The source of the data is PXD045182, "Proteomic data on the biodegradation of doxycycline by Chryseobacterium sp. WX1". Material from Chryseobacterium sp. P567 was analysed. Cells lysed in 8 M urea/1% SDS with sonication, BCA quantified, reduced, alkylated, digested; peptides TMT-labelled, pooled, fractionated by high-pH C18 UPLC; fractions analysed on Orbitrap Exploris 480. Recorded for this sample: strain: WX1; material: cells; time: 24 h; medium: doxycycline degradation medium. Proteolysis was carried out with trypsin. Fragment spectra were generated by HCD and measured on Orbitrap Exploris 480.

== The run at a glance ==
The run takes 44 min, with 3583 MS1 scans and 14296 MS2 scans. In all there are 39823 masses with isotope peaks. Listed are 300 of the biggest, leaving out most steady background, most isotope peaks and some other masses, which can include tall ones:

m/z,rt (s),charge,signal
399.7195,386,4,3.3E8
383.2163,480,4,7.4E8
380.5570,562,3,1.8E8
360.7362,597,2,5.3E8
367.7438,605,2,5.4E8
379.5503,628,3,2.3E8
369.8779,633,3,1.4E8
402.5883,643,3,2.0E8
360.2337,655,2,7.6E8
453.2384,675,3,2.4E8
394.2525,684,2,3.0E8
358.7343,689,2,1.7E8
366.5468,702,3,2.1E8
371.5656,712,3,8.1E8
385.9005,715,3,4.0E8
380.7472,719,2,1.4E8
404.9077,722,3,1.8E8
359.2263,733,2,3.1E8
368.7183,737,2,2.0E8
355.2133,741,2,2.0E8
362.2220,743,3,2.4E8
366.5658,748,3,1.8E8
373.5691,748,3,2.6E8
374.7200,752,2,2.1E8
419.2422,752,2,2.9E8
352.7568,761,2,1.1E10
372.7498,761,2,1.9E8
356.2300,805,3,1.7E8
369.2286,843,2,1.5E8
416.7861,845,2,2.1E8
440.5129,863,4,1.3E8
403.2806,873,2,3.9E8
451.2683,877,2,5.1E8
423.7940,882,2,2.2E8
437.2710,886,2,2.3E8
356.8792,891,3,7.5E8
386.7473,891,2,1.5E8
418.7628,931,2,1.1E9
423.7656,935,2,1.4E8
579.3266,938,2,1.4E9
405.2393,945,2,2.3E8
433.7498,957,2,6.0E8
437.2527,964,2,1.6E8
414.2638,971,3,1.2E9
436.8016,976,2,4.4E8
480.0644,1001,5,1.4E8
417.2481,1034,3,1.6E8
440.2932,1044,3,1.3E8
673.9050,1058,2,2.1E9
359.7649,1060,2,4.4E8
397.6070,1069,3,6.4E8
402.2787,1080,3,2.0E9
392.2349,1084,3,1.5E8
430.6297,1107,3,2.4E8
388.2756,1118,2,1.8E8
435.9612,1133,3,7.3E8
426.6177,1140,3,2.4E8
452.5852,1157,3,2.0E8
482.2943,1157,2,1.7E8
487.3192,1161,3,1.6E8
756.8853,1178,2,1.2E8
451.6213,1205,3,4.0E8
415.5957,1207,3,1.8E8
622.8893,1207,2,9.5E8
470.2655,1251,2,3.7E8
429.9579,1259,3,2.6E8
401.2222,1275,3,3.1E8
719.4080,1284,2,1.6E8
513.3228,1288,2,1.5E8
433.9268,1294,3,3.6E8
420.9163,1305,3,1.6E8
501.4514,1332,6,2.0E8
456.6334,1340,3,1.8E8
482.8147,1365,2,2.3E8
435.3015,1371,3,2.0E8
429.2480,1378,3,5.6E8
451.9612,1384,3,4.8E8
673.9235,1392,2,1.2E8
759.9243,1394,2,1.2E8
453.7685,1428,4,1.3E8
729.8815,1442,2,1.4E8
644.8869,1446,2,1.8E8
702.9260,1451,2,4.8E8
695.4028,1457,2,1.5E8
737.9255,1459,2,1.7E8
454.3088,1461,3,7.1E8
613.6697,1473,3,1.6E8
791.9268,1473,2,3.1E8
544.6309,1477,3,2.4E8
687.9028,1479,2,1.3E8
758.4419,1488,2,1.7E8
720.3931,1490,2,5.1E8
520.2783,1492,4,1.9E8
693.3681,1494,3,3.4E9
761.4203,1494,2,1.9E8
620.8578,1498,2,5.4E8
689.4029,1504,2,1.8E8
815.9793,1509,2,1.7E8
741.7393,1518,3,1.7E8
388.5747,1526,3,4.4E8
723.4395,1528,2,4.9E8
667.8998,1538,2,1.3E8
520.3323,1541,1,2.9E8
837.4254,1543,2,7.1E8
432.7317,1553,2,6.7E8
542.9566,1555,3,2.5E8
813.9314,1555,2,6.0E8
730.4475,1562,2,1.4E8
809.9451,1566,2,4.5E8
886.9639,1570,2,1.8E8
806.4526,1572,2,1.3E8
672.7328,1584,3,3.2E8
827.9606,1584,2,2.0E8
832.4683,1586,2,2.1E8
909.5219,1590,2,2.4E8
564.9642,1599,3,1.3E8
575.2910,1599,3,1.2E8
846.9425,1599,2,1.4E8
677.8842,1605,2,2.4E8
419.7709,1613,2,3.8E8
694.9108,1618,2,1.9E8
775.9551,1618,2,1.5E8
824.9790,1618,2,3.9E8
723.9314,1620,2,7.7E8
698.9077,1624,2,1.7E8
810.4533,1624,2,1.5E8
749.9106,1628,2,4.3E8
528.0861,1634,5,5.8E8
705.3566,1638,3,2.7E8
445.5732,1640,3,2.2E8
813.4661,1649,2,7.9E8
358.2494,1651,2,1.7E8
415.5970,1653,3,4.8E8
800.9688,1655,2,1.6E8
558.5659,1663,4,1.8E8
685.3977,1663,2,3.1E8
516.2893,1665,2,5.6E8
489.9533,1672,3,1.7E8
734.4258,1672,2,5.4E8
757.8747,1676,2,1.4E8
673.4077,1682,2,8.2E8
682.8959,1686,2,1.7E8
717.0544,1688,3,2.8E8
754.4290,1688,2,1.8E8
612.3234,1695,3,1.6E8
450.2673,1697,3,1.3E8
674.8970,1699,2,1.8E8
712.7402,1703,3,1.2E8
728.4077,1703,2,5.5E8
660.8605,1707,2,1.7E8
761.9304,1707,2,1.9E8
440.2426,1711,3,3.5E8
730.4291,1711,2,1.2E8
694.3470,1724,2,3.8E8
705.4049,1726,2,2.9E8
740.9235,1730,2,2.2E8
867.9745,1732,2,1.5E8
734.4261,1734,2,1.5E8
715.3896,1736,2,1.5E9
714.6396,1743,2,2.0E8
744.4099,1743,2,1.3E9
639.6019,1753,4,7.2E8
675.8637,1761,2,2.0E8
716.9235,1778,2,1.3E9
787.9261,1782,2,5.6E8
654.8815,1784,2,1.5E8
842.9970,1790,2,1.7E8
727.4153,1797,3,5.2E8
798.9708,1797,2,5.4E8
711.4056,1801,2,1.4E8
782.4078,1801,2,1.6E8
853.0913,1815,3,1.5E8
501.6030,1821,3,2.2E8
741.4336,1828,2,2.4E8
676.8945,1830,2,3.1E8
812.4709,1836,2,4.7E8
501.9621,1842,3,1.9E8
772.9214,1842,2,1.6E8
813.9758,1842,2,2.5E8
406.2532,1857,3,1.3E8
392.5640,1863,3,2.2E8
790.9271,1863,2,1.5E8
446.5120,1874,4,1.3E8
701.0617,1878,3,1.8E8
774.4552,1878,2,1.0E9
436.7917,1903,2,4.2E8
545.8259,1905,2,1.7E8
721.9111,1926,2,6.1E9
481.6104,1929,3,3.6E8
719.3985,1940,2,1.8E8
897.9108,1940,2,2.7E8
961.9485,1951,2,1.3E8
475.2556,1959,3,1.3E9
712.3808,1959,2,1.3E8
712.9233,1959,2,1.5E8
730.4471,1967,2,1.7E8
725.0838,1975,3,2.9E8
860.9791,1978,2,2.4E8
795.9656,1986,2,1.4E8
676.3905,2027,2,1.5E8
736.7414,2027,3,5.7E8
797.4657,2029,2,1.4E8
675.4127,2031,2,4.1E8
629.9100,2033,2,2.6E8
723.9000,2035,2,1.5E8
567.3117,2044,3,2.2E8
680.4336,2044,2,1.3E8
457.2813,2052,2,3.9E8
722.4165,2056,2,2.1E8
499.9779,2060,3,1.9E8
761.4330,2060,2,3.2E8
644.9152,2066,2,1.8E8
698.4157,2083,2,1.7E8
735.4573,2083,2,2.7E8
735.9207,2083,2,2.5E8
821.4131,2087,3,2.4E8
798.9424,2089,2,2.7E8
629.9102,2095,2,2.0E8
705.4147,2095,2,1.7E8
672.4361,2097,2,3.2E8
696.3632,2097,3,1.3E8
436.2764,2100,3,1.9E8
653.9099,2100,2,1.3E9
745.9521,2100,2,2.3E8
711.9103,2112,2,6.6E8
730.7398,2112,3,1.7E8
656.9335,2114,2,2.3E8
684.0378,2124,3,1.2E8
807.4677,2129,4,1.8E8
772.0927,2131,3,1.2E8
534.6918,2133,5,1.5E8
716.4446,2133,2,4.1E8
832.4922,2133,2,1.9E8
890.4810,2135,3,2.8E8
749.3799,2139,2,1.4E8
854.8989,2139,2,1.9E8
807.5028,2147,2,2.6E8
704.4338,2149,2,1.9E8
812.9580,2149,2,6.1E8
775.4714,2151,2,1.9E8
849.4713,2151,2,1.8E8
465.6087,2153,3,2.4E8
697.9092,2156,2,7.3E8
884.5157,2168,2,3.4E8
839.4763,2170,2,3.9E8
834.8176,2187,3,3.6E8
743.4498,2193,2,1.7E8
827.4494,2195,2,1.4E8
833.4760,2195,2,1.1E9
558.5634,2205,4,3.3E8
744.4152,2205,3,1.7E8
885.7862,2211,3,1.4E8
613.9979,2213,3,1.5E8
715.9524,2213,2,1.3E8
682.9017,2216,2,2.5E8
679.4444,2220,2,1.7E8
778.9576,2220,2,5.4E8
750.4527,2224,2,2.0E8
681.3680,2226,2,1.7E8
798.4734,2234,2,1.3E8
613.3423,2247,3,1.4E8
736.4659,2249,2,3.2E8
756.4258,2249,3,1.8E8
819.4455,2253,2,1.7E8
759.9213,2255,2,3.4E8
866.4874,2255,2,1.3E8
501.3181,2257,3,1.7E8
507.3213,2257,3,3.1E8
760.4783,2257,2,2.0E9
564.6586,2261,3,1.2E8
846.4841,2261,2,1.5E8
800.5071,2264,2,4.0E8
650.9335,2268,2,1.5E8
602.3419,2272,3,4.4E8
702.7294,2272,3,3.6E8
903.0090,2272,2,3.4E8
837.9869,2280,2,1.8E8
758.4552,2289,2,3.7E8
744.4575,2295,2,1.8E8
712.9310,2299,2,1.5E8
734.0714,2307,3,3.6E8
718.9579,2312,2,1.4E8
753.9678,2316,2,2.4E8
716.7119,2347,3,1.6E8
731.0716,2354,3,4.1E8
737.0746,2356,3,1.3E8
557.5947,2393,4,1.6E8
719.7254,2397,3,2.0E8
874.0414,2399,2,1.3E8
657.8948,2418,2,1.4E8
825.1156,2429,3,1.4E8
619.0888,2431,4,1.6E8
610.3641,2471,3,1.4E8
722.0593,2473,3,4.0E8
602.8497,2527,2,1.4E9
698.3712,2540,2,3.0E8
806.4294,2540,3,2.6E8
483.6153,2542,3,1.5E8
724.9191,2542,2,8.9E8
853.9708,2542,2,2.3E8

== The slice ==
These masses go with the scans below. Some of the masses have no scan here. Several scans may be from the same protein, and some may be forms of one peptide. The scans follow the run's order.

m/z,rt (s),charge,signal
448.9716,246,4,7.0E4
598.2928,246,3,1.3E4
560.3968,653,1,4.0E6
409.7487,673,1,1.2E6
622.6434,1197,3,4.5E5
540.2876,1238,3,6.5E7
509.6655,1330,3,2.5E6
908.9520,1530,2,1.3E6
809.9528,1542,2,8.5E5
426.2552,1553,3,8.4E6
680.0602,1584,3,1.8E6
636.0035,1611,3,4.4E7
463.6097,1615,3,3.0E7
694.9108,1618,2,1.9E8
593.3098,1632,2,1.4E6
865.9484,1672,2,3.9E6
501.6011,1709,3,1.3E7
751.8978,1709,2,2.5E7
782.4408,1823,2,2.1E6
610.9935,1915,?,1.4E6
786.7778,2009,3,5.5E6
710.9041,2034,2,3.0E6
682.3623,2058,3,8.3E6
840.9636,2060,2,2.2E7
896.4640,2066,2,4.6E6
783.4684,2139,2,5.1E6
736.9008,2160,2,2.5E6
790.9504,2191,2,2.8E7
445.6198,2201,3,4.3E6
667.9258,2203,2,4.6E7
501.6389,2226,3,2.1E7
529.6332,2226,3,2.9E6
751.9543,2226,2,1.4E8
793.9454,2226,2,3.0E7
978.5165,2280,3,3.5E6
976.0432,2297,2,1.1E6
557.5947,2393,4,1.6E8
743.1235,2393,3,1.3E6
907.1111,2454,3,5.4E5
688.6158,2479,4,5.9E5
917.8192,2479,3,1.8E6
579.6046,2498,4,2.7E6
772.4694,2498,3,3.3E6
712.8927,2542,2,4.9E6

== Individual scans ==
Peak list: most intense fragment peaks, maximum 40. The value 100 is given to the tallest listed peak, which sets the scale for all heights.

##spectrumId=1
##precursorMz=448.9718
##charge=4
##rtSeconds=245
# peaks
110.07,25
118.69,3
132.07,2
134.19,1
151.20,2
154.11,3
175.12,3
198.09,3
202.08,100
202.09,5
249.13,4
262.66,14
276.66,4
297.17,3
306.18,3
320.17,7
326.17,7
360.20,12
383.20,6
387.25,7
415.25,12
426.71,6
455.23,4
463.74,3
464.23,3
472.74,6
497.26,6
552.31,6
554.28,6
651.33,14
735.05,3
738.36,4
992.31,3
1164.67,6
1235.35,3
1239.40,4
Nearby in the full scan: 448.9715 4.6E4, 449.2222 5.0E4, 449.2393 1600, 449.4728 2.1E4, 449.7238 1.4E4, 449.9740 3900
Possible peptides:
1) (tmt)-GQHSSGSGQSPGHGQR, 99%
Marked peaks: 175.12 (y1) | 360.20 (y3) | 497.26 (y4) | 249.13 (y4^2+) | 554.28 (y5) | 651.33 (y6) | 326.17 (y6^2+) | 738.36 (y7) | 415.25 (b2) | 552.31 (b3) | 276.66 (b3^2+) | 320.17 (b4^2+) | 464.23 (b8^2+) | 383.20 (b6-18^2+) | 426.71 (b7-18^2+) | 455.23 (b8-18^2+) | 387.25 (a2) | 110.07 (Imm-H)

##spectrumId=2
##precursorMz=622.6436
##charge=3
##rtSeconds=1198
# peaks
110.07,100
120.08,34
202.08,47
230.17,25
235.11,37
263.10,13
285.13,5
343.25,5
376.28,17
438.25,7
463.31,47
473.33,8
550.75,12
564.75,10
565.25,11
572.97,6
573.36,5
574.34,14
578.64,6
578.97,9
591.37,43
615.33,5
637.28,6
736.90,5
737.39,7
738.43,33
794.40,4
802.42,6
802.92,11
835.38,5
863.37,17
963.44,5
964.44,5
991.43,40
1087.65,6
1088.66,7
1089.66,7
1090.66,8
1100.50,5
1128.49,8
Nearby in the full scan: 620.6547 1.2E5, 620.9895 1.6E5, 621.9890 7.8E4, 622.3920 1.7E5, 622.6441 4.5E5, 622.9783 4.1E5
Possible peptides:
1) DFMSRPEQHFQSK(tmt), 99%
Marked peaks: 376.28 (y1) | 463.31 (y2) | 591.37 (y3) | 738.43 (y4) | 438.25 (y5^2+) | 615.33 (y8^2+) | 736.90 (y10^2+) | 802.42 (y11^2+) | 263.10 (b2) | 637.28 (b5) | 863.37 (b7) | 991.43 (b8) | 1128.49 (b9) | 564.75 (b9^2+) | 573.36 (y3-18) | 574.34 (y3-17) | 235.11 (a2) | 835.38 (a7) | 963.44 (a8) | 1100.50 (a9) | 285.13 (internal HF) | 110.07 (Imm-H) | 120.08 (Imm-F) | 230.17 (cleaved tag) | 565.25 (b9^2+ isotope) | 737.39 (y10^2+ isotope) | 802.92 (y11^2+ isotope) | 964.44 (a8 isotope)

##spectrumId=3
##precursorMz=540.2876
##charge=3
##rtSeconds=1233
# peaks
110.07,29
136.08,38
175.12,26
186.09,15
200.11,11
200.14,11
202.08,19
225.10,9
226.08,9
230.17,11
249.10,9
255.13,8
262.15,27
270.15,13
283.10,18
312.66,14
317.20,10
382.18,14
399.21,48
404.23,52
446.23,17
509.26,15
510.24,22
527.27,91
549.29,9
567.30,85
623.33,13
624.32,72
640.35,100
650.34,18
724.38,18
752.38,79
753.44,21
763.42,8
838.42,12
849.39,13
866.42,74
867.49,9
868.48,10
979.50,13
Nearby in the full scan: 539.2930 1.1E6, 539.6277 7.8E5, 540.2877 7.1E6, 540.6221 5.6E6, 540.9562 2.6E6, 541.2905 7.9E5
Possible peptides:
1) (tmt)-SSYGQNLLQHSR, 99%
Marked peaks: 175.12 (y1) | 262.15 (y2) | 399.21 (y3) | 200.11 (y3^2+) | 527.27 (y4) | 640.35 (y5) | 753.44 (y6) | 317.20 (b1) | 404.23 (b2) | 567.30 (b3) | 624.32 (b4) | 752.38 (b5) | 866.42 (b6) | 979.50 (b7) | 382.18 (y3-17) | 509.26 (y4-18) | 510.24 (y4-17) | 255.13 (y4-18^2+) | 623.33 (y5-17) | 549.29 (b3-18) | 849.39 (b6-17) | 724.38 (a5) | 838.42 (a6) | 186.09 (internal GQ) | 225.10 (internal HS) | 110.07 (Imm-H) | 136.08 (Imm-Y) | 230.17 (cleaved tag)

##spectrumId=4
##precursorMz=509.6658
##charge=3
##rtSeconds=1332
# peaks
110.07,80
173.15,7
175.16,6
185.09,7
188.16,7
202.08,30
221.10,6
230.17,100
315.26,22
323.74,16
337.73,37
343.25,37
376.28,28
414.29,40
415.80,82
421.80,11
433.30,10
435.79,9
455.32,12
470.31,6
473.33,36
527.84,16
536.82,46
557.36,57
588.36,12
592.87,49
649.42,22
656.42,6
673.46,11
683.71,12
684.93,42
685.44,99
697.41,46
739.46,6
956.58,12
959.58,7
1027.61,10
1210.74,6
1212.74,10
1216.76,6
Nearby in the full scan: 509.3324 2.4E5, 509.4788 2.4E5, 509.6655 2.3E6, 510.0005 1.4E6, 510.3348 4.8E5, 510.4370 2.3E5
Possible peptides:
1) (tmt)-IAPADK(tmt)PK(tmt), 99%
Marked peaks: 376.28 (y1) | 473.33 (y2) | 415.80 (y3^2+) | 557.36 (y6^2+) | 592.87 (y7^2+) | 343.25 (b1) | 414.29 (b2) | 697.41 (b5) | 527.84 (b6^2+) | 455.32 (y2-18) | 315.26 (a1) | 230.17 (cleaved tag)

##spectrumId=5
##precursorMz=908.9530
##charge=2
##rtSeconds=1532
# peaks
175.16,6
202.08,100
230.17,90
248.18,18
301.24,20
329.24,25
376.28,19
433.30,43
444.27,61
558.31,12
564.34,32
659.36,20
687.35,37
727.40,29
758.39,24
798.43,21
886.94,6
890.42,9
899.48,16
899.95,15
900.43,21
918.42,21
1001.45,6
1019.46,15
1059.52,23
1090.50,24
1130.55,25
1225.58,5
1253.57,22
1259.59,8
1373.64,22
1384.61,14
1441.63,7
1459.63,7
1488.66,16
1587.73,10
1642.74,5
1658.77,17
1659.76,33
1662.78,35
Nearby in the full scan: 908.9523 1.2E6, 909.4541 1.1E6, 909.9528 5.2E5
Possible peptides:
1) (tmt)-VDNEAC(cam)TAYMGK(tmt), 99%
Marked peaks: 376.28 (y1) | 433.30 (y2) | 564.34 (y3) | 727.40 (y4) | 798.43 (y5) | 899.48 (y6) | 1059.52 (y7) | 1130.55 (y8) | 1259.59 (y9) | 1373.64 (y10) | 1488.66 (y11) | 329.24 (b1) | 444.27 (b2) | 558.31 (b3) | 687.35 (b4) | 758.39 (b5) | 918.42 (b6) | 1019.46 (b7) | 1090.50 (b8) | 1253.57 (b9) | 1384.61 (b10) | 1441.63 (b11) | 1001.45 (b7-18) | 301.24 (a1) | 659.36 (a4) | 890.42 (a6) | 1225.58 (a9) | 899.95 (parent-18^2+) | 900.43 (parent-17^2+) | 230.17 (cleaved tag)

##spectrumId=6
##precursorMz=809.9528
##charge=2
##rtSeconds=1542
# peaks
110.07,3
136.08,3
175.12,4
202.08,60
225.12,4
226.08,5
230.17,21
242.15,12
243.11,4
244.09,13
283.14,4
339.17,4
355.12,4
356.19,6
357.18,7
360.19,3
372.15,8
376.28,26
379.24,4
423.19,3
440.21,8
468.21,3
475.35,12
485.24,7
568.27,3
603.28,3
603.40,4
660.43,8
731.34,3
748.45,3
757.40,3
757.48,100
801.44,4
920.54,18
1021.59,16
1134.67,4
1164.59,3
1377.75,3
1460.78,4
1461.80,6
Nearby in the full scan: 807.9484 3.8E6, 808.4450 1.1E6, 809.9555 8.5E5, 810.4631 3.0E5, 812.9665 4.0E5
Possible peptides:
1) IQNELTYPGQVK(tmt), 99%
Marked peaks: 376.28 (y1) | 475.35 (y2) | 603.40 (y3) | 660.43 (y4) | 757.48 (y5) | 920.54 (y6) | 1021.59 (y7) | 1134.67 (y8) | 1377.75 (y10) | 242.15 (b2) | 356.19 (b3) | 485.24 (b4) | 225.12 (b2-17) | 339.17 (b3-17) | 468.21 (b4-17) | 801.44 (parent-17^2+) | 226.08 (internal NE-18) | 243.11 (internal QN) | 244.09 (internal NE) | 283.14 (internal PGQ) | 357.18 (internal NEL) | 372.15 (internal QNE) | 136.08 (Imm-Y) | 230.17 (cleaved tag)

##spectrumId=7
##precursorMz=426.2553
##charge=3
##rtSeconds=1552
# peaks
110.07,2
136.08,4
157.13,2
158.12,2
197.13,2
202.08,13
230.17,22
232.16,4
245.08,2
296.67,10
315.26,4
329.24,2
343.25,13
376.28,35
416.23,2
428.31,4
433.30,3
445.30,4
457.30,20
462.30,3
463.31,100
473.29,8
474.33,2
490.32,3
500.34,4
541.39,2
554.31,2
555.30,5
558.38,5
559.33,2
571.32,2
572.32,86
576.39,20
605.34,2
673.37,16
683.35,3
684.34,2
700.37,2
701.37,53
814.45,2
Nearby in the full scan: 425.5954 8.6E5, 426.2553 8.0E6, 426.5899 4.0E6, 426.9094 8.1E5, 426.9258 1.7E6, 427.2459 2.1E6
Possible peptides:
1) (tmt)-LNDELSK(tmt), 90%
Marked peaks: 376.28 (y1) | 463.31 (y2) | 232.16 (y2^2+) | 576.39 (y3) | 343.25 (b1) | 457.30 (b2) | 572.32 (b3) | 701.37 (b4) | 814.45 (b5) | 445.30 (y2-18) | 558.38 (y3-18) | 554.31 (b3-18) | 555.30 (b3-17) | 683.35 (b4-18) | 684.34 (b4-17) | 315.26 (a1) | 673.37 (a4) | 245.08 (internal DE) | 230.17 (cleaved tag)

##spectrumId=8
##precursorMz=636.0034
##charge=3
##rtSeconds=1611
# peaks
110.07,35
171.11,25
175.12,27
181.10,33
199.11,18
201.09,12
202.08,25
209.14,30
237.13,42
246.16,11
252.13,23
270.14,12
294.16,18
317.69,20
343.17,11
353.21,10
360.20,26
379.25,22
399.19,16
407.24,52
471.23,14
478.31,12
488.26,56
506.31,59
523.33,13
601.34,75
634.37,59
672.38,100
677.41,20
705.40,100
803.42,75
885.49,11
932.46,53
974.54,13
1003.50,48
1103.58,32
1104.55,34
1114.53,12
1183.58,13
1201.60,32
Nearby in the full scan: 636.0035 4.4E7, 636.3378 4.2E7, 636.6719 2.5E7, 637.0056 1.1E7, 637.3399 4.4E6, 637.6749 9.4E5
Possible peptides:
1) HVGIVQAPTAEMALQNAR, 99%
Marked peaks: 175.12 (y1) | 246.16 (y2) | 360.20 (y3) | 488.26 (y4) | 601.34 (y5) | 672.38 (y6) | 803.42 (y7) | 932.46 (y8) | 1003.50 (y9) | 1104.55 (y10) | 1201.60 (y11) | 237.13 (b2) | 294.16 (b3) | 407.24 (b4) | 506.31 (b5) | 634.37 (b6) | 317.69 (b6^2+) | 705.40 (b7) | 353.21 (b7^2+) | 974.54 (b10) | 1103.58 (b11) | 343.17 (y3-17) | 471.23 (y4-17) | 1183.58 (y11-18) | 885.49 (b9-18) | 209.14 (a2) | 379.25 (a4) | 478.31 (a5) | 677.41 (a7) | 171.11 (internal GI) | 181.10 (internal PT-18) | 199.11 (internal PT) | 201.09 (internal AE) | 252.13 (internal APT-18) | 270.14 (internal APT) | 399.19 (internal PTAE) | 110.07 (Imm-H)

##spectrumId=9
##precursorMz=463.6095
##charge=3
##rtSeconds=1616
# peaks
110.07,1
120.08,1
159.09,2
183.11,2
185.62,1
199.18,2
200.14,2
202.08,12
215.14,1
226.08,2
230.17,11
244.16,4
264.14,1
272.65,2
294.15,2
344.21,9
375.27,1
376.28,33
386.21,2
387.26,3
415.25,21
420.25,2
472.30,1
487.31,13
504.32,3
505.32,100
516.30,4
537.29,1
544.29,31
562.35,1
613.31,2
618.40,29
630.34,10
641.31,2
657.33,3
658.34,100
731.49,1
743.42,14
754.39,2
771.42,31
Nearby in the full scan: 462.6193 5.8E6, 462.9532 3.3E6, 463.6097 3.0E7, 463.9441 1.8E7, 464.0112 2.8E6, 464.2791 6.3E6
Possible peptides:
1) (tmt)-NAENLIEK(tmt), 99%
Marked peaks: 376.28 (y1) | 505.32 (y2) | 618.40 (y3) | 731.49 (y4) | 344.21 (b1) | 415.25 (b2) | 544.29 (b3) | 658.34 (b4) | 771.42 (b5) | 487.31 (y2-18) | 244.16 (y2-18^2+) | 641.31 (b4-17) | 754.39 (b5-17) | 387.26 (a2) | 516.30 (a3) | 630.34 (a4) | 743.42 (a5) | 230.17 (cleaved tag)

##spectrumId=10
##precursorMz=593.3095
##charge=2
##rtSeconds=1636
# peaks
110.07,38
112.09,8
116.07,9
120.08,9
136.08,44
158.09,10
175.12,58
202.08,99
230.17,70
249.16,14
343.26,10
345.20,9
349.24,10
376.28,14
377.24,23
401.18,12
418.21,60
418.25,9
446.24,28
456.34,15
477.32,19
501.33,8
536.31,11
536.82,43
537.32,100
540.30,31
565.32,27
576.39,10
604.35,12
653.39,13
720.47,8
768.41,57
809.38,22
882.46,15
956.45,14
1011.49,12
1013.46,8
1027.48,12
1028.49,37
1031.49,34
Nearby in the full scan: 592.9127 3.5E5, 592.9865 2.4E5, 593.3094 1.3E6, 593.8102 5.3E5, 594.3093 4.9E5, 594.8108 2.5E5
Possible peptides:
1) (tmt)-FYLDNER, 60%
2) (tmt)-FYIDNER, 35%
The sequence fits with Ile and with Leu.
Marked peaks for the leading candidate: 175.12 (y1) | 418.21 (y3) | 809.38 (y6) | 377.24 (b1) | 540.30 (b2) | 653.39 (b3) | 768.41 (b4) | 882.46 (b5) | 1011.49 (b6) | 158.09 (y1-17) | 401.18 (y3-17) | 349.24 (a1) | 112.09 (Imm-R-17) | 120.08 (Imm-F) | 136.08 (Imm-Y) | 230.17 (cleaved tag)

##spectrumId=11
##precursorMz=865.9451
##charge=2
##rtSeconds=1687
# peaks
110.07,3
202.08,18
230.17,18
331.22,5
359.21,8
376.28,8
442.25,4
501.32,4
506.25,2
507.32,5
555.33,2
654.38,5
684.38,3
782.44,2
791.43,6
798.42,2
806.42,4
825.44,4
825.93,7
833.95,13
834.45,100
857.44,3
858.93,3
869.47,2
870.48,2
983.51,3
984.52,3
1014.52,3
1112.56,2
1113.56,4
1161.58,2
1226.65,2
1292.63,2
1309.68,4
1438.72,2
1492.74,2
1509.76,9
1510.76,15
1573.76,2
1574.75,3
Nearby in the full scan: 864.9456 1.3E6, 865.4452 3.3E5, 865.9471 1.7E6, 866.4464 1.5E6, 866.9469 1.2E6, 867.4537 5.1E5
Possible peptides:
1) (tmt)-EM(ox)IENSQFMK(tmt), 99%
Marked peaks: 376.28 (y1) | 507.32 (y2) | 654.38 (y3) | 782.44 (y4) | 869.47 (y5) | 983.51 (y6) | 1112.56 (y7) | 359.21 (b1) | 506.25 (b2) | 442.25 (b2-64) | 555.33 (b3-64) | 684.38 (b4-64) | 798.42 (b5-64) | 331.22 (a1) | 833.95 (parent-64^2+) | 230.17 (cleaved tag) | 870.48 (y5 isotope) | 984.52 (y6 isotope)

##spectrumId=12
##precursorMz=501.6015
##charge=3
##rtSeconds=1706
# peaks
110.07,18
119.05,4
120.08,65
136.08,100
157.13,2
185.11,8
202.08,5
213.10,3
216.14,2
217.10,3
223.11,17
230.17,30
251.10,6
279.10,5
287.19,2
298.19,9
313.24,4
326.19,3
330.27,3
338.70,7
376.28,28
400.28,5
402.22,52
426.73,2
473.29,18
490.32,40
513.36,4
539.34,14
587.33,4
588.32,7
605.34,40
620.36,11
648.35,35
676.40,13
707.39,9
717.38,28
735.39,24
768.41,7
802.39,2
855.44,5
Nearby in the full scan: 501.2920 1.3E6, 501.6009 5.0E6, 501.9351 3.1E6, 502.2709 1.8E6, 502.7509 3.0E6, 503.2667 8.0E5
Possible peptides:
1) (tmt)-GDVFSYDNK(tmt), 99%
Marked peaks: 376.28 (y1) | 490.32 (y2) | 605.34 (y3) | 768.41 (y4) | 855.44 (y5) | 287.19 (b1) | 402.22 (b2) | 648.35 (b4) | 735.39 (b5) | 587.33 (y3-18) | 588.32 (y3-17) | 717.38 (b5-18) | 473.29 (a3) | 620.36 (a4) | 707.39 (a5) | 223.11 (internal SY-28) | 251.10 (internal SY) | 279.10 (internal YD) | 120.08 (Imm-F) | 136.08 (Imm-Y) | 230.17 (cleaved tag)

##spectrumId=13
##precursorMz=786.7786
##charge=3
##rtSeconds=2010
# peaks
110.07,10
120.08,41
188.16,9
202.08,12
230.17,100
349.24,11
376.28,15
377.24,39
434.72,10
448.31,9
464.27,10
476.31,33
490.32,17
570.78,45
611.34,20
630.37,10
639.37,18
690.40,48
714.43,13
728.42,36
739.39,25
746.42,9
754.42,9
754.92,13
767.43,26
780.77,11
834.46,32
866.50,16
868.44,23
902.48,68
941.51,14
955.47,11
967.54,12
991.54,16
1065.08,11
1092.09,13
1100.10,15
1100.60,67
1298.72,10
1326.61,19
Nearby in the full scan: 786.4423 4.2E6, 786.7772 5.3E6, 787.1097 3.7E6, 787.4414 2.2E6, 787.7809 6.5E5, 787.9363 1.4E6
Possible peptides:
1) (tmt)-FVYQVTMK(tmt)PDAENK(tmt) as its M+1 isotope, 99%
Marked peaks: 376.28 (y1) | 490.32 (y2) | 690.40 (y4) | 902.48 (y6) | 630.37 (y7^2+) | 746.42 (y9^2+) | 941.51 (y12^2+) | 377.24 (b1) | 476.31 (b2) | 639.37 (b3) | 767.43 (b4) | 866.50 (b5) | 967.54 (b6) | 728.42 (b8^2+) | 834.46 (b10^2+) | 349.24 (a1) | 448.31 (a2) | 780.77 (parent-17^3+) | 120.08 (Imm-F) | 230.17 (cleaved tag)

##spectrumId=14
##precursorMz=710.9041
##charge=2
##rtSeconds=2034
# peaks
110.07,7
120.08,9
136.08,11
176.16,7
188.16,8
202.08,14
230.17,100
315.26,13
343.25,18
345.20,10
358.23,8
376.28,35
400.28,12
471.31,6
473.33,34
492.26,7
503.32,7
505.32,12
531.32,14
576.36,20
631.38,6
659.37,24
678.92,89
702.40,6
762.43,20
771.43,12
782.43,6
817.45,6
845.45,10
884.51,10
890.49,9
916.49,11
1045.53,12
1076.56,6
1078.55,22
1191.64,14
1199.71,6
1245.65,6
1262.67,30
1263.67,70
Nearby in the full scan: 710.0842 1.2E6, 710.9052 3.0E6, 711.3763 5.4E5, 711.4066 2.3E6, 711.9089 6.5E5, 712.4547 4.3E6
Possible peptides:
1) (tmt)-LGMQWAEK(tmt), 99%
Marked peaks: 376.28 (y1) | 505.32 (y2) | 576.36 (y3) | 762.43 (y4) | 890.49 (y5) | 1078.55 (y7) | 343.25 (b1) | 400.28 (b2) | 531.32 (b3) | 659.37 (b4) | 845.45 (b5) | 916.49 (b6) | 1045.53 (b7) | 315.26 (a1) | 503.32 (a3) | 631.38 (a4) | 817.45 (a5) | 230.17 (cleaved tag)

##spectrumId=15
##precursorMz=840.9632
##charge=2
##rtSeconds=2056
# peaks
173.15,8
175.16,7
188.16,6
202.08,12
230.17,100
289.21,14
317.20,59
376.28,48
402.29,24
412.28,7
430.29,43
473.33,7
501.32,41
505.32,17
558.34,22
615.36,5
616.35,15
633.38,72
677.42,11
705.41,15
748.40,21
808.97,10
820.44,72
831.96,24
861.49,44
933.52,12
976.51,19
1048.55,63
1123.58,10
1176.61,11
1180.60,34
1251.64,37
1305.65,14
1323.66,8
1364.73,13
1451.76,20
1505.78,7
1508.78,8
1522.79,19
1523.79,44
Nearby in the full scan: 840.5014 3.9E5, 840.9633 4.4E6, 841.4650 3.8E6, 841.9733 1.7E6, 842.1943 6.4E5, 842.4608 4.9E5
Possible peptides:
1) (tmt)-SIAGFDLDQEK(tmt), 99%
Marked peaks: 376.28 (y1) | 505.32 (y2) | 633.38 (y3) | 748.40 (y4) | 861.49 (y5) | 976.51 (y6) | 1123.58 (y7) | 1180.60 (y8) | 1251.64 (y9) | 1364.73 (y10) | 317.20 (b1) | 430.29 (b2) | 501.32 (b3) | 558.34 (b4) | 705.41 (b5) | 820.44 (b6) | 933.52 (b7) | 1048.55 (b8) | 1176.61 (b9) | 1305.65 (b10) | 615.36 (y3-18) | 616.35 (y3-17) | 412.28 (b2-18) | 289.21 (a1) | 402.29 (a2) | 473.33 (a3) | 677.42 (a5) | 831.96 (parent-18^2+) | 230.17 (cleaved tag)

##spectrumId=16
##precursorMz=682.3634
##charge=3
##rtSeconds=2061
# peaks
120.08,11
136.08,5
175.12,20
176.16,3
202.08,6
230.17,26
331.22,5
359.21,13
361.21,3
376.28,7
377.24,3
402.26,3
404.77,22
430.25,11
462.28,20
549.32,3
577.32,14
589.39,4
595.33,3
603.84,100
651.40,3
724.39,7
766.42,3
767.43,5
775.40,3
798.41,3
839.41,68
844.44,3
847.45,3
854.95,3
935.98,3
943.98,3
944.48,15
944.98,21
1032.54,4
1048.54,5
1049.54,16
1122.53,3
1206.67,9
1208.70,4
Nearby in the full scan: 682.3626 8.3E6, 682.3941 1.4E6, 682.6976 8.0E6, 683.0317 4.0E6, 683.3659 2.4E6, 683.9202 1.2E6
Possible peptides:
1) (tmt)-EAFFDPADDK(tmt)LYR, 99%
Marked peaks: 175.12 (y1) | 404.77 (y4^2+) | 462.28 (y5^2+) | 1206.67 (y8) | 603.84 (y8^2+) | 359.21 (b1) | 430.25 (b2) | 577.32 (b3) | 724.39 (b4) | 839.41 (b5) | 1122.53 (b8) | 331.22 (a1) | 402.26 (a2) | 549.32 (a3) | 120.08 (Imm-F) | 136.08 (Imm-Y) | 230.17 (cleaved tag)

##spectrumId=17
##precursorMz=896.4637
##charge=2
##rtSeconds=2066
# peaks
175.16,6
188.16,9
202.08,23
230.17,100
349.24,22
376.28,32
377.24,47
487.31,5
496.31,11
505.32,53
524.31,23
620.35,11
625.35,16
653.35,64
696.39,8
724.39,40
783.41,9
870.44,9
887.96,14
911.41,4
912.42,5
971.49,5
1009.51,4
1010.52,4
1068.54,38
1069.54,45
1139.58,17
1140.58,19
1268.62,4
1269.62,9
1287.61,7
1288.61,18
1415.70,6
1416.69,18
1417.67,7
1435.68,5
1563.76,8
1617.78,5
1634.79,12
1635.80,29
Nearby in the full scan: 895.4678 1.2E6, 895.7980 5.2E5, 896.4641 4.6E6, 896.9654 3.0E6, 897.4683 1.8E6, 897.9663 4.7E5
Possible peptides:
1) (tmt)-FFEAPTSYDEK(tmt), 99%
Marked peaks: 376.28 (y1) | 505.32 (y2) | 620.35 (y3) | 783.41 (y4) | 870.44 (y5) | 971.49 (y6) | 1068.54 (y7) | 1139.58 (y8) | 1268.62 (y9) | 1415.70 (y10) | 377.24 (b1) | 524.31 (b2) | 653.35 (b3) | 724.39 (b4) | 1009.51 (b7) | 1287.61 (b9) | 487.31 (y2-18) | 349.24 (a1) | 496.31 (a2) | 625.35 (a3) | 696.39 (a4) | 230.17 (cleaved tag) | 1010.52 (b7 isotope) | 1069.54 (y7 isotope) | 1140.58 (y8 isotope)

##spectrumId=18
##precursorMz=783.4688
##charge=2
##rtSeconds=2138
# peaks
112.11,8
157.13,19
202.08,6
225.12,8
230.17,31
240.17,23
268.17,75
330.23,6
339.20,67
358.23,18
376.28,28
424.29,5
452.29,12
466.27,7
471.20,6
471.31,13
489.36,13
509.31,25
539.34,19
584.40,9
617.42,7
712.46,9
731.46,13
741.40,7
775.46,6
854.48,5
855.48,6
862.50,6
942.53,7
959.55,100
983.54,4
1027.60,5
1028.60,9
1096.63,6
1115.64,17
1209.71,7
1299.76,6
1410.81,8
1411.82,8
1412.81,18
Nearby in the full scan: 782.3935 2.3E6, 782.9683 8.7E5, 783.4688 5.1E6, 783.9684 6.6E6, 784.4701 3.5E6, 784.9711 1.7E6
Possible peptides:
1) (tmt)-QLLQLSDYK(tmt), 99%
Marked peaks: 376.28 (y1) | 539.34 (y2) | 741.40 (y4) | 854.48 (y5) | 358.23 (b1) | 471.31 (b2) | 584.40 (b3) | 712.46 (b4) | 1027.60 (b7) | 330.23 (a1) | 230.17 (cleaved tag)

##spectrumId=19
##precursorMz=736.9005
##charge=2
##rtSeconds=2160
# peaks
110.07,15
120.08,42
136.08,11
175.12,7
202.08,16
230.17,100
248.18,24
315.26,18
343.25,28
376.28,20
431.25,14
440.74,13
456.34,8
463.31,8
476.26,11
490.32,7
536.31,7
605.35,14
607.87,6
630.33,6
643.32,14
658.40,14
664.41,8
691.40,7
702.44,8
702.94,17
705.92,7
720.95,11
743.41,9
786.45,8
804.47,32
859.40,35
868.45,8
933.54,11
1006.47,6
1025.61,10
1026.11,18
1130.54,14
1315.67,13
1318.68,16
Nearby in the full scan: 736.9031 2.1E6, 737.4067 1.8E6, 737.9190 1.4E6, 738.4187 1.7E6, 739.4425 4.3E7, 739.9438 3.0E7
Possible peptides:
1) (tmt)-IFDNFAC(cam)K(tmt), 99%
Marked peaks: 376.28 (y1) | 536.31 (y2) | 868.45 (y5) | 1130.54 (y7) | 343.25 (b1) | 490.32 (b2) | 605.35 (b3) | 315.26 (a1) | 120.08 (Imm-F) | 230.17 (cleaved tag)

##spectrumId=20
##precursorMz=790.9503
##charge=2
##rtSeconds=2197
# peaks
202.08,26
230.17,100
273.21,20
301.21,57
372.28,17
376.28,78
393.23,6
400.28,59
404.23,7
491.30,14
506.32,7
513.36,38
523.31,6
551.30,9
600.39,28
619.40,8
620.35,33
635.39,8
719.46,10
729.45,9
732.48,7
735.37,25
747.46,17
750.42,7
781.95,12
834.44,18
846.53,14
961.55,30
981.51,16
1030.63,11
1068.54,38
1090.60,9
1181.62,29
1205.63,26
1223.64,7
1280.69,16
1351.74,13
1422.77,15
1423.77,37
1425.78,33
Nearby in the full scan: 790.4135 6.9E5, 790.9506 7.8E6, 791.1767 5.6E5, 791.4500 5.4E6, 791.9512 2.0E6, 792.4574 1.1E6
Possible peptides:
1) (tmt)-AVLSFVDEDK(tmt), 99%
Marked peaks: 376.28 (y1) | 491.30 (y2) | 620.35 (y3) | 735.37 (y4) | 834.44 (y5) | 981.51 (y6) | 1068.54 (y7) | 1181.62 (y8) | 1280.69 (y9) | 301.21 (b1) | 400.28 (b2) | 513.36 (b3) | 600.39 (b4) | 747.46 (b5) | 846.53 (b6) | 961.55 (b7) | 1090.60 (b8) | 1205.63 (b9) | 729.45 (b5-18) | 273.21 (a1) | 372.28 (a2) | 719.46 (a5) | 781.95 (parent-18^2+) | 230.17 (cleaved tag)

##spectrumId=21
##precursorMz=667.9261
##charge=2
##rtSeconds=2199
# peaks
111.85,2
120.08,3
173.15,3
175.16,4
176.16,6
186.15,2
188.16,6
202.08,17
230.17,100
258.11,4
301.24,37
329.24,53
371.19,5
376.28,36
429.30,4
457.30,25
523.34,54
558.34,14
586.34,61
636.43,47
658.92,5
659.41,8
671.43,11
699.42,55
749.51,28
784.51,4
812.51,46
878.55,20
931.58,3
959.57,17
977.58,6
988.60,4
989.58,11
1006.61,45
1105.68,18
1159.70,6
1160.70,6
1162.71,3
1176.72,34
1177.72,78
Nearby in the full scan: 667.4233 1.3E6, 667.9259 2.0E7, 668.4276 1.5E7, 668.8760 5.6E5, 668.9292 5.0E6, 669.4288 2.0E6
Possible peptides:
1) (tmt)-VQEIIFK(tmt), 95%
Marked peaks: 376.28 (y1) | 523.34 (y2) | 636.43 (y3) | 749.51 (y4) | 878.55 (y5) | 1006.61 (y6) | 329.24 (b1) | 457.30 (b2) | 586.34 (b3) | 699.42 (b4) | 812.51 (b5) | 959.57 (b6) | 988.60 (y6-18) | 989.58 (y6-17) | 301.24 (a1) | 429.30 (a2) | 558.34 (a3) | 671.43 (a4) | 784.51 (a5) | 931.58 (a6) | 658.92 (parent-18^2+) | 659.41 (parent-17^2+) | 258.11 (internal QE) | 371.19 (internal QEI) | 120.08 (Imm-F) | 230.17 (cleaved tag)

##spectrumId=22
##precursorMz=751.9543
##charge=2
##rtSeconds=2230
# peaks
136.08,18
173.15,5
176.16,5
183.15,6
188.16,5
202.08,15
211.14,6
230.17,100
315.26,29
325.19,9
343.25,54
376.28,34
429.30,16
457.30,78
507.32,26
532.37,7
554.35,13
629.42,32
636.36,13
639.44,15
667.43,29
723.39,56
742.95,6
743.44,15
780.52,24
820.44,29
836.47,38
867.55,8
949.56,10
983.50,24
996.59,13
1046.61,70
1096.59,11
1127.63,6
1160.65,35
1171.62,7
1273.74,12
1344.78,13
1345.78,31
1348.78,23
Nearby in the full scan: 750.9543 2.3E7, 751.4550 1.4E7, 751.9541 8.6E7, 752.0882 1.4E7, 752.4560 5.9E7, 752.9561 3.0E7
Possible peptides:
1) (tmt)-LNPIISEMK(tmt), 99%
Marked peaks: 376.28 (y1) | 507.32 (y2) | 636.36 (y3) | 723.39 (y4) | 836.47 (y5) | 949.56 (y6) | 1046.61 (y7) | 1160.65 (y8) | 343.25 (b1) | 457.30 (b2) | 554.35 (b3) | 667.43 (b4) | 780.52 (b5) | 867.55 (b6) | 996.59 (b7) | 1127.63 (b8) | 315.26 (a1) | 429.30 (a2) | 639.44 (a4) | 742.95 (parent-18^2+) | 743.44 (parent-17^2+) | 183.15 (internal PI-28) | 211.14 (internal PI) | 325.19 (internal NPI) | 230.17 (cleaved tag)

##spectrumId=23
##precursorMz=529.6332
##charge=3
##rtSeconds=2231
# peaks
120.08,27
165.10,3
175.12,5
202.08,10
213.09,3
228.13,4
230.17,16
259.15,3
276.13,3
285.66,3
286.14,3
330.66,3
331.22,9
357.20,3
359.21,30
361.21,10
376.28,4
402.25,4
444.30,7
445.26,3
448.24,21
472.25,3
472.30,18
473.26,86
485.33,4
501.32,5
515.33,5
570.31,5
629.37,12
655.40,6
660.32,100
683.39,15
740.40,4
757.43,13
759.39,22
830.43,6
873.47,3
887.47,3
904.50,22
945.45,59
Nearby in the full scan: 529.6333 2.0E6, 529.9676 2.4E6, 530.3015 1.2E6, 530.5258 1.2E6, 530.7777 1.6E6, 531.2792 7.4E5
Possible peptides:
1) (tmt)-ENPLFQNLNLR, 99%
Marked peaks: 175.12 (y1) | 402.25 (y3) | 515.33 (y4) | 629.37 (y5) | 757.43 (y6) | 904.50 (y7) | 359.21 (b1) | 473.26 (b2) | 570.31 (b3) | 683.39 (b4) | 740.40 (y6-17) | 887.47 (y7-17) | 331.22 (a1) | 445.26 (a2) | 655.40 (a4) | 228.13 (internal NL) | 276.13 (internal FQ) | 472.25 (internal NPLF) | 120.08 (Imm-F) | 230.17 (cleaved tag)

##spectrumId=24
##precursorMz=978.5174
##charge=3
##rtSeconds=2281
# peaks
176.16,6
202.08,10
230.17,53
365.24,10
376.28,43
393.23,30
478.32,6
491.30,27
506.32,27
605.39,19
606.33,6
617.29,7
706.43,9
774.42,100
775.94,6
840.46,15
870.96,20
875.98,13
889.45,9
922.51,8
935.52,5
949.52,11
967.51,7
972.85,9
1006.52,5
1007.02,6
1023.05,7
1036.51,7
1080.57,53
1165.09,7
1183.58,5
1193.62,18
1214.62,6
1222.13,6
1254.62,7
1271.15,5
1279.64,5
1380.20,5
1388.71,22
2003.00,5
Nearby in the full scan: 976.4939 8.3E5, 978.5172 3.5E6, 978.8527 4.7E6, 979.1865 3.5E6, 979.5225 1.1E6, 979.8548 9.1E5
Possible peptides:
1) (tmt)-YIVTSEGVDK(tmt)EAFFDPADDK(tmt), 99%
Marked peaks: 376.28 (y1) | 491.30 (y2) | 606.33 (y3) | 774.42 (y5) | 889.45 (y6) | 1036.51 (y7) | 1183.58 (y8) | 1254.62 (y9) | 870.96 (y11^2+) | 1006.52 (y14^2+) | 1165.09 (y17^2+) | 1214.62 (y18^2+) | 1271.15 (y19^2+) | 393.23 (b1) | 506.32 (b2) | 605.39 (b3) | 706.43 (b4) | 922.51 (b6) | 1193.62 (b9) | 775.94 (b10^2+) | 840.46 (b11^2+) | 875.98 (b12^2+) | 949.52 (b13^2+) | 1023.05 (b14^2+) | 1080.57 (b15^2+) | 1222.13 (b18^2+) | 1279.64 (b19^2+) | 365.24 (a1) | 478.32 (a2) | 972.85 (parent-17^3+) | 230.17 (cleaved tag) | 1007.02 (y14^2+ isotope)

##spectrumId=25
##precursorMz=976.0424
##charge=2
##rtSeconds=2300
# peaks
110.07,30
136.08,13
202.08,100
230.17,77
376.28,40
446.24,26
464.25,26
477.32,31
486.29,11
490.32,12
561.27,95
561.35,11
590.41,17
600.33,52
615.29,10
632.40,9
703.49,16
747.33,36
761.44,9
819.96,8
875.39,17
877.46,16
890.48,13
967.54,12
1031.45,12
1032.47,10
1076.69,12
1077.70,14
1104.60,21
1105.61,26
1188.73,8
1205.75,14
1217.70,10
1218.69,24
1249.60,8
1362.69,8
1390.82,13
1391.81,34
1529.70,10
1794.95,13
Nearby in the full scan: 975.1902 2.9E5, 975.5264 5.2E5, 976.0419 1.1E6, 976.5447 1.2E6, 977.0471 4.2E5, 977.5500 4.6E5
Possible peptides:
1) (tmt)-TDN(deam)ADQPLYLITK(tmt), 99%
Marked peaks: 376.28 (y1) | 477.32 (y2) | 590.41 (y3) | 703.49 (y4) | 1076.69 (y7) | 1390.82 (y10) | 446.24 (b2) | 561.27 (b3) | 747.33 (b5) | 875.39 (b6) | 967.54 (parent-17^2+) | 136.08 (Imm-Y) | 230.17 (cleaved tag) | 1077.70 (y7 isotope)

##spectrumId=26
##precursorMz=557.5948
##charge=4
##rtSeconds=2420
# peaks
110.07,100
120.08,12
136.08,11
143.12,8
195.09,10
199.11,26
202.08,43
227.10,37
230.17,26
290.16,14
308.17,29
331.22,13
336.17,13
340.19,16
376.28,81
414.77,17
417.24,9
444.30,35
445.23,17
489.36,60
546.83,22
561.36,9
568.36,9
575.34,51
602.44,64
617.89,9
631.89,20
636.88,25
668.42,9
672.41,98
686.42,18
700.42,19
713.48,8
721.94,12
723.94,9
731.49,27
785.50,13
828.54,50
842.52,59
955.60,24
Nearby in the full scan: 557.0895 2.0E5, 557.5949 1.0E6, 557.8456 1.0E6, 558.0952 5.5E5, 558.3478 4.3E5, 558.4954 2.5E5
Possible peptides:
1) (tmt)-TIIDLGIHGLHPELIK(tmt), 99%
Marked peaks: 376.28 (y1) | 489.36 (y2) | 602.44 (y3) | 731.49 (y4) | 828.54 (y5) | 414.77 (y5^2+) | 568.36 (y8^2+) | 636.88 (y9^2+) | 721.94 (y11^2+) | 331.22 (b1) | 444.30 (b2) | 672.41 (b4) | 785.50 (b5) | 842.52 (b6) | 955.60 (b7) | 546.83 (b8^2+) | 575.34 (b9^2+) | 631.89 (b10^2+) | 700.42 (b11^2+) | 713.48 (y4-18) | 195.09 (internal HG) | 199.11 (internal PE-28) | 227.10 (internal PE) | 308.17 (internal GIH) | 340.19 (internal PEL) | 445.23 (internal HGLH) | 110.07 (Imm-H) | 230.17 (cleaved tag)

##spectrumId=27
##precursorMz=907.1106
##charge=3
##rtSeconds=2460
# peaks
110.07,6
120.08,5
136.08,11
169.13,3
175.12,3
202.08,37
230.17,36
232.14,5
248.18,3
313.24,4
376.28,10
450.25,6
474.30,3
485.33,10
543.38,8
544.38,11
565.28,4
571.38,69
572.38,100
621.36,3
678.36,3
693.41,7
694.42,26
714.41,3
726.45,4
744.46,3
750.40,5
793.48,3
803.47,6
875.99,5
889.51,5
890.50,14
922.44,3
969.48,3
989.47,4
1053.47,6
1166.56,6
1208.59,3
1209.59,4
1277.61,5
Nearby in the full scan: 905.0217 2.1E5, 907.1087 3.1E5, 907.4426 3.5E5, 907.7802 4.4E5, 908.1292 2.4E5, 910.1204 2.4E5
Possible peptides:
1) (tmt)-MLFEGSQADLNDTVYQLN(deam)QFR, 90%
Marked peaks: 175.12 (y1) | 450.25 (y3) | 565.28 (y4) | 678.36 (y5) | 969.48 (y7) | 474.30 (b2) | 621.36 (b3) | 750.40 (b4) | 1208.59 (b9) | 120.08 (Imm-F) | 136.08 (Imm-Y) | 230.17 (cleaved tag)

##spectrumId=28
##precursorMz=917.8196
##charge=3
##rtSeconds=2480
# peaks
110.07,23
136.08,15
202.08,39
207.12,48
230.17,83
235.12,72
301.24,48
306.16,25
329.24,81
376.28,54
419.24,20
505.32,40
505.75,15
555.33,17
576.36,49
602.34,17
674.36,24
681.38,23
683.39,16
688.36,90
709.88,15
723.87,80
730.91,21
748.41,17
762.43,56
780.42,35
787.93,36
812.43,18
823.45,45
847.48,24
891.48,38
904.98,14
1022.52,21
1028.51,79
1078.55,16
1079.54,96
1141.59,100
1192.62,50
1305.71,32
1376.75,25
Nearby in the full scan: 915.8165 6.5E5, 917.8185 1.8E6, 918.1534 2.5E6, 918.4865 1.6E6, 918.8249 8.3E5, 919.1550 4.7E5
Compared with scan 14, the neutral mass is about 1330.64 Da heavier. The peaks in common include scan 14's y1, y2, y3 and y4.
Possible peptides:
1) (tmt)-VPEQESELPHALLGMQ(deam)WAEK(tmt), 99%
Marked peaks: 376.28 (y1) | 505.32 (y2) | 576.36 (y3) | 762.43 (y4) | 891.48 (y5) | 1022.52 (y6) | 1079.54 (y7) | 1192.62 (y8) | 1305.71 (y9) | 1376.75 (y10) | 329.24 (b1) | 555.33 (b3) | 683.39 (b4) | 812.43 (b5) | 1028.51 (b7) | 1141.59 (b8) | 688.36 (b10^2+) | 723.87 (b11^2+) | 780.42 (b12^2+) | 748.41 (y11-18^2+) | 301.24 (a1) | 207.12 (internal PH-28) | 235.12 (internal PH) | 306.16 (internal PHA) | 419.24 (internal LPHA) | 110.07 (Imm-H) | 230.17 (cleaved tag)

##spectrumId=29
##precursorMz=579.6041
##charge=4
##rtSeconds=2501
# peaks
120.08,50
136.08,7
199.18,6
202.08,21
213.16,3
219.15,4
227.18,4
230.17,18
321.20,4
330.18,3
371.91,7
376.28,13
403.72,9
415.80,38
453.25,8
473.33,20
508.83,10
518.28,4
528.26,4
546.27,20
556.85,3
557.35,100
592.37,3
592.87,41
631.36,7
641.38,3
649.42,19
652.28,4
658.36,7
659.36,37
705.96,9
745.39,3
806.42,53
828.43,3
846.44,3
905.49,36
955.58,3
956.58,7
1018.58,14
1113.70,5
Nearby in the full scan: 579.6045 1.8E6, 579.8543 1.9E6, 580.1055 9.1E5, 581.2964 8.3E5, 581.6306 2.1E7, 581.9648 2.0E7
Compared with scan 4, the neutral mass is about 788.41 Da heavier. The peaks in common include scan 4's y1, y2, y3^2+, y6^2+ and y7^2+.
Possible peptides:
1) (tmt)-DNSIFVLIAPADK(tmt)PK(tmt), 99%
Marked peaks: 376.28 (y1) | 473.33 (y2) | 415.80 (y3^2+) | 508.83 (y5^2+) | 1113.70 (y6) | 557.35 (y6^2+) | 371.91 (y6^3+) | 592.87 (y7^2+) | 649.42 (y8^2+) | 705.96 (y9^2+) | 546.27 (b3) | 659.36 (b4) | 806.42 (b5) | 905.49 (b6) | 1018.58 (b7) | 528.26 (b3-18) | 518.28 (a3) | 631.36 (a4) | 199.18 (internal LI-28) | 213.16 (internal VL) | 227.18 (internal LI) | 641.38 (internal PADK(tmt)) | 120.08 (Imm-F) | 230.17 (cleaved tag)

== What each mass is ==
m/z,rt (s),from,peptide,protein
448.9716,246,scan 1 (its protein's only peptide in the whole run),(tmt)-GQHSSGSGQSPGHGQR,"HRNR of Homo sapiens, a contaminant (rests on one peptide)"
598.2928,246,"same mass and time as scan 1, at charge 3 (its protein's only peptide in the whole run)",(tmt)-GQHSSGSGQSPGHGQR,"HRNR of Homo sapiens, a contaminant (rests on one peptide)"
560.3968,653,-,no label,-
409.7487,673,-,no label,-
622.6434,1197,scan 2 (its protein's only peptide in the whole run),DFMSRPEQHFQSK(tmt),YokE-like PH domain-containing protein (A0A411DQD7) (rests on one peptide)
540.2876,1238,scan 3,(tmt)-SSYGQNLLQHSR,rny
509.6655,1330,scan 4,(tmt)-IAPADK(tmt)PK(tmt),Beta-lactamase (A0AAD0YYF0)
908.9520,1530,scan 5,(tmt)-VDNEAC(cam)TAYMGK(tmt),gndA
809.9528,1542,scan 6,IQNELTYPGQVK(tmt),rny
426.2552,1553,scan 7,(tmt)-LNDELSK(tmt),rny
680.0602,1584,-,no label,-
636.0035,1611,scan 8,HVGIVQAPTAEMALQNAR,"1,2-phenylacetyl-CoA epoxidase subunit B (A0A411DSN4)"
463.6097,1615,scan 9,(tmt)-NAENLIEK(tmt),rny
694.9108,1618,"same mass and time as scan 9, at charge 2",(tmt)-NAENLIEK(tmt),rny
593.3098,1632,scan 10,(tmt)-FYLDNER (I or L uncertain),zwf
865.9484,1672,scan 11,(tmt)-EM(ox)IENSQFMK(tmt),efp
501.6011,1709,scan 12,(tmt)-GDVFSYDNK(tmt),gltX
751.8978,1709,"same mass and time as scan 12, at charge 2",(tmt)-GDVFSYDNK(tmt),gltX
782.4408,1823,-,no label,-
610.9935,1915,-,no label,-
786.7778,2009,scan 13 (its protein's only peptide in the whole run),(tmt)-FVYQVTMK(tmt)PDAENK(tmt) as its M+1 isotope,GLPGLI family protein (A0A411DRN3) (rests on one peptide)
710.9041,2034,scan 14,(tmt)-LGMQWAEK(tmt),rny
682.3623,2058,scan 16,(tmt)-EAFFDPADDK(tmt)LYR,"1,2-phenylacetyl-CoA epoxidase subunit B (A0A411DSN4)"
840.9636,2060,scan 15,(tmt)-SIAGFDLDQEK(tmt),gndA
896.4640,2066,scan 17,(tmt)-FFEAPTSYDEK(tmt),gltX
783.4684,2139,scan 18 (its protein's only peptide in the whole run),(tmt)-QLLQLSDYK(tmt),TolC family protein (A0A411DS24) (rests on one peptide)
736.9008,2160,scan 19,(tmt)-IFDNFAC(cam)K(tmt),zwf
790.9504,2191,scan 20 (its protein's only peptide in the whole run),(tmt)-AVLSFVDEDK(tmt),Uncharacterized protein (A0A411DS15) (rests on one peptide)
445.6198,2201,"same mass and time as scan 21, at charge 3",(tmt)-VQEIIFK(tmt),Beta-lactamase (A0AAD0YYF0)
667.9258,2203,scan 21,(tmt)-VQEIIFK(tmt),Beta-lactamase (A0AAD0YYF0)
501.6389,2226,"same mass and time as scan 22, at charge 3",(tmt)-LNPIISEMK(tmt),a variant or close relative of purF
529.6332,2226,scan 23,(tmt)-ENPLFQNLNLR,ABC transporter ATP-binding protein (A0A411DQ50)
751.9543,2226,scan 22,(tmt)-LNPIISEMK(tmt),a variant or close relative of purF
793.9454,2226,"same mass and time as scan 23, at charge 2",(tmt)-ENPLFQNLNLR,ABC transporter ATP-binding protein (A0A411DQ50)
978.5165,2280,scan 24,(tmt)-YIVTSEGVDK(tmt)EAFFDPADDK(tmt),"1,2-phenylacetyl-CoA epoxidase subunit B (A0A411DSN4)"
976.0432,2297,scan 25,(tmt)-TDN(deam)ADQPLYLITK(tmt),yidC
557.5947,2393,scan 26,(tmt)-TIIDLGIHGLHPELIK(tmt),rny
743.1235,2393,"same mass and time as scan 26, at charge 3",(tmt)-TIIDLGIHGLHPELIK(tmt),rny
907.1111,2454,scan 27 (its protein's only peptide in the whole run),(tmt)-MLFEGSQADLNDTVYQLN(deam)QFR,Uncharacterized protein (A0A411DS15) (rests on one peptide)
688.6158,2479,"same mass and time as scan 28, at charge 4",(tmt)-VPEQESELPHALLGMQ(deam)WAEK(tmt),rny
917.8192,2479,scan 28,(tmt)-VPEQESELPHALLGMQ(deam)WAEK(tmt),rny
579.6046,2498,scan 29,(tmt)-DNSIFVLIAPADK(tmt)PK(tmt),Beta-lactamase (A0AAD0YYF0)
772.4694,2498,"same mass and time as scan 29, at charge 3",(tmt)-DNSIFVLIAPADK(tmt)PK(tmt),Beta-lactamase (A0AAD0YYF0)
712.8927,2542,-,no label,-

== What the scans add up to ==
- Scans 3, 6, 7, 9, 14, 26 and 28: 7 peptides of Ribonuclease Y (rny, A0AAD0YZQ4, Chryseobacterium indologenes). These scans cover residues 41-48, 100-106, 308-323, 332-343, 375-394 and 497-508 of its 522 residues.
- Scans 4, 21 and 29: 3 peptides of Beta-lactamase (EG352_15840, A0AAD0YYF0, Chryseobacterium indologenes). These scans cover residues 131-137 and 555-569 of its 681 residues.
- Scans 5 and 15: 2 peptides of 6-phosphogluconate dehydrogenase, decarboxylating (gndA, A0A411DHH8, Chryseobacterium indologenes). These scans cover residues 28-38 and 164-175 of its 472 residues.
- Scans 8, 16 and 24: 3 peptides of 1,2-phenylacetyl-CoA epoxidase subunit B (EU348_20030, A0A411DSN4, Chryseobacterium indologenes). These scans cover residues 21-38 and 57-79 of its 93 residues.
- Scans 10 and 19: 2 peptides of Glucose-6-phosphate 1-dehydrogenase (zwf, A0A411DHJ7, Chryseobacterium indologenes). These scans cover residues 329-335 and 411-418 of its 493 residues.
- Scans 12 and 17: 2 peptides of Glutamate--tRNA ligase (gltX, A0AAD1DV95, Chryseobacterium indologenes). These scans cover residues 125-133 and 402-412 of its 502 residues.
- Scans 20 and 27: 2 peptides of Uncharacterized protein (EU348_19125, A0A411DS15, Chryseobacterium indologenes). These scans cover residues 183-192 and 435-455 of its 492 residues.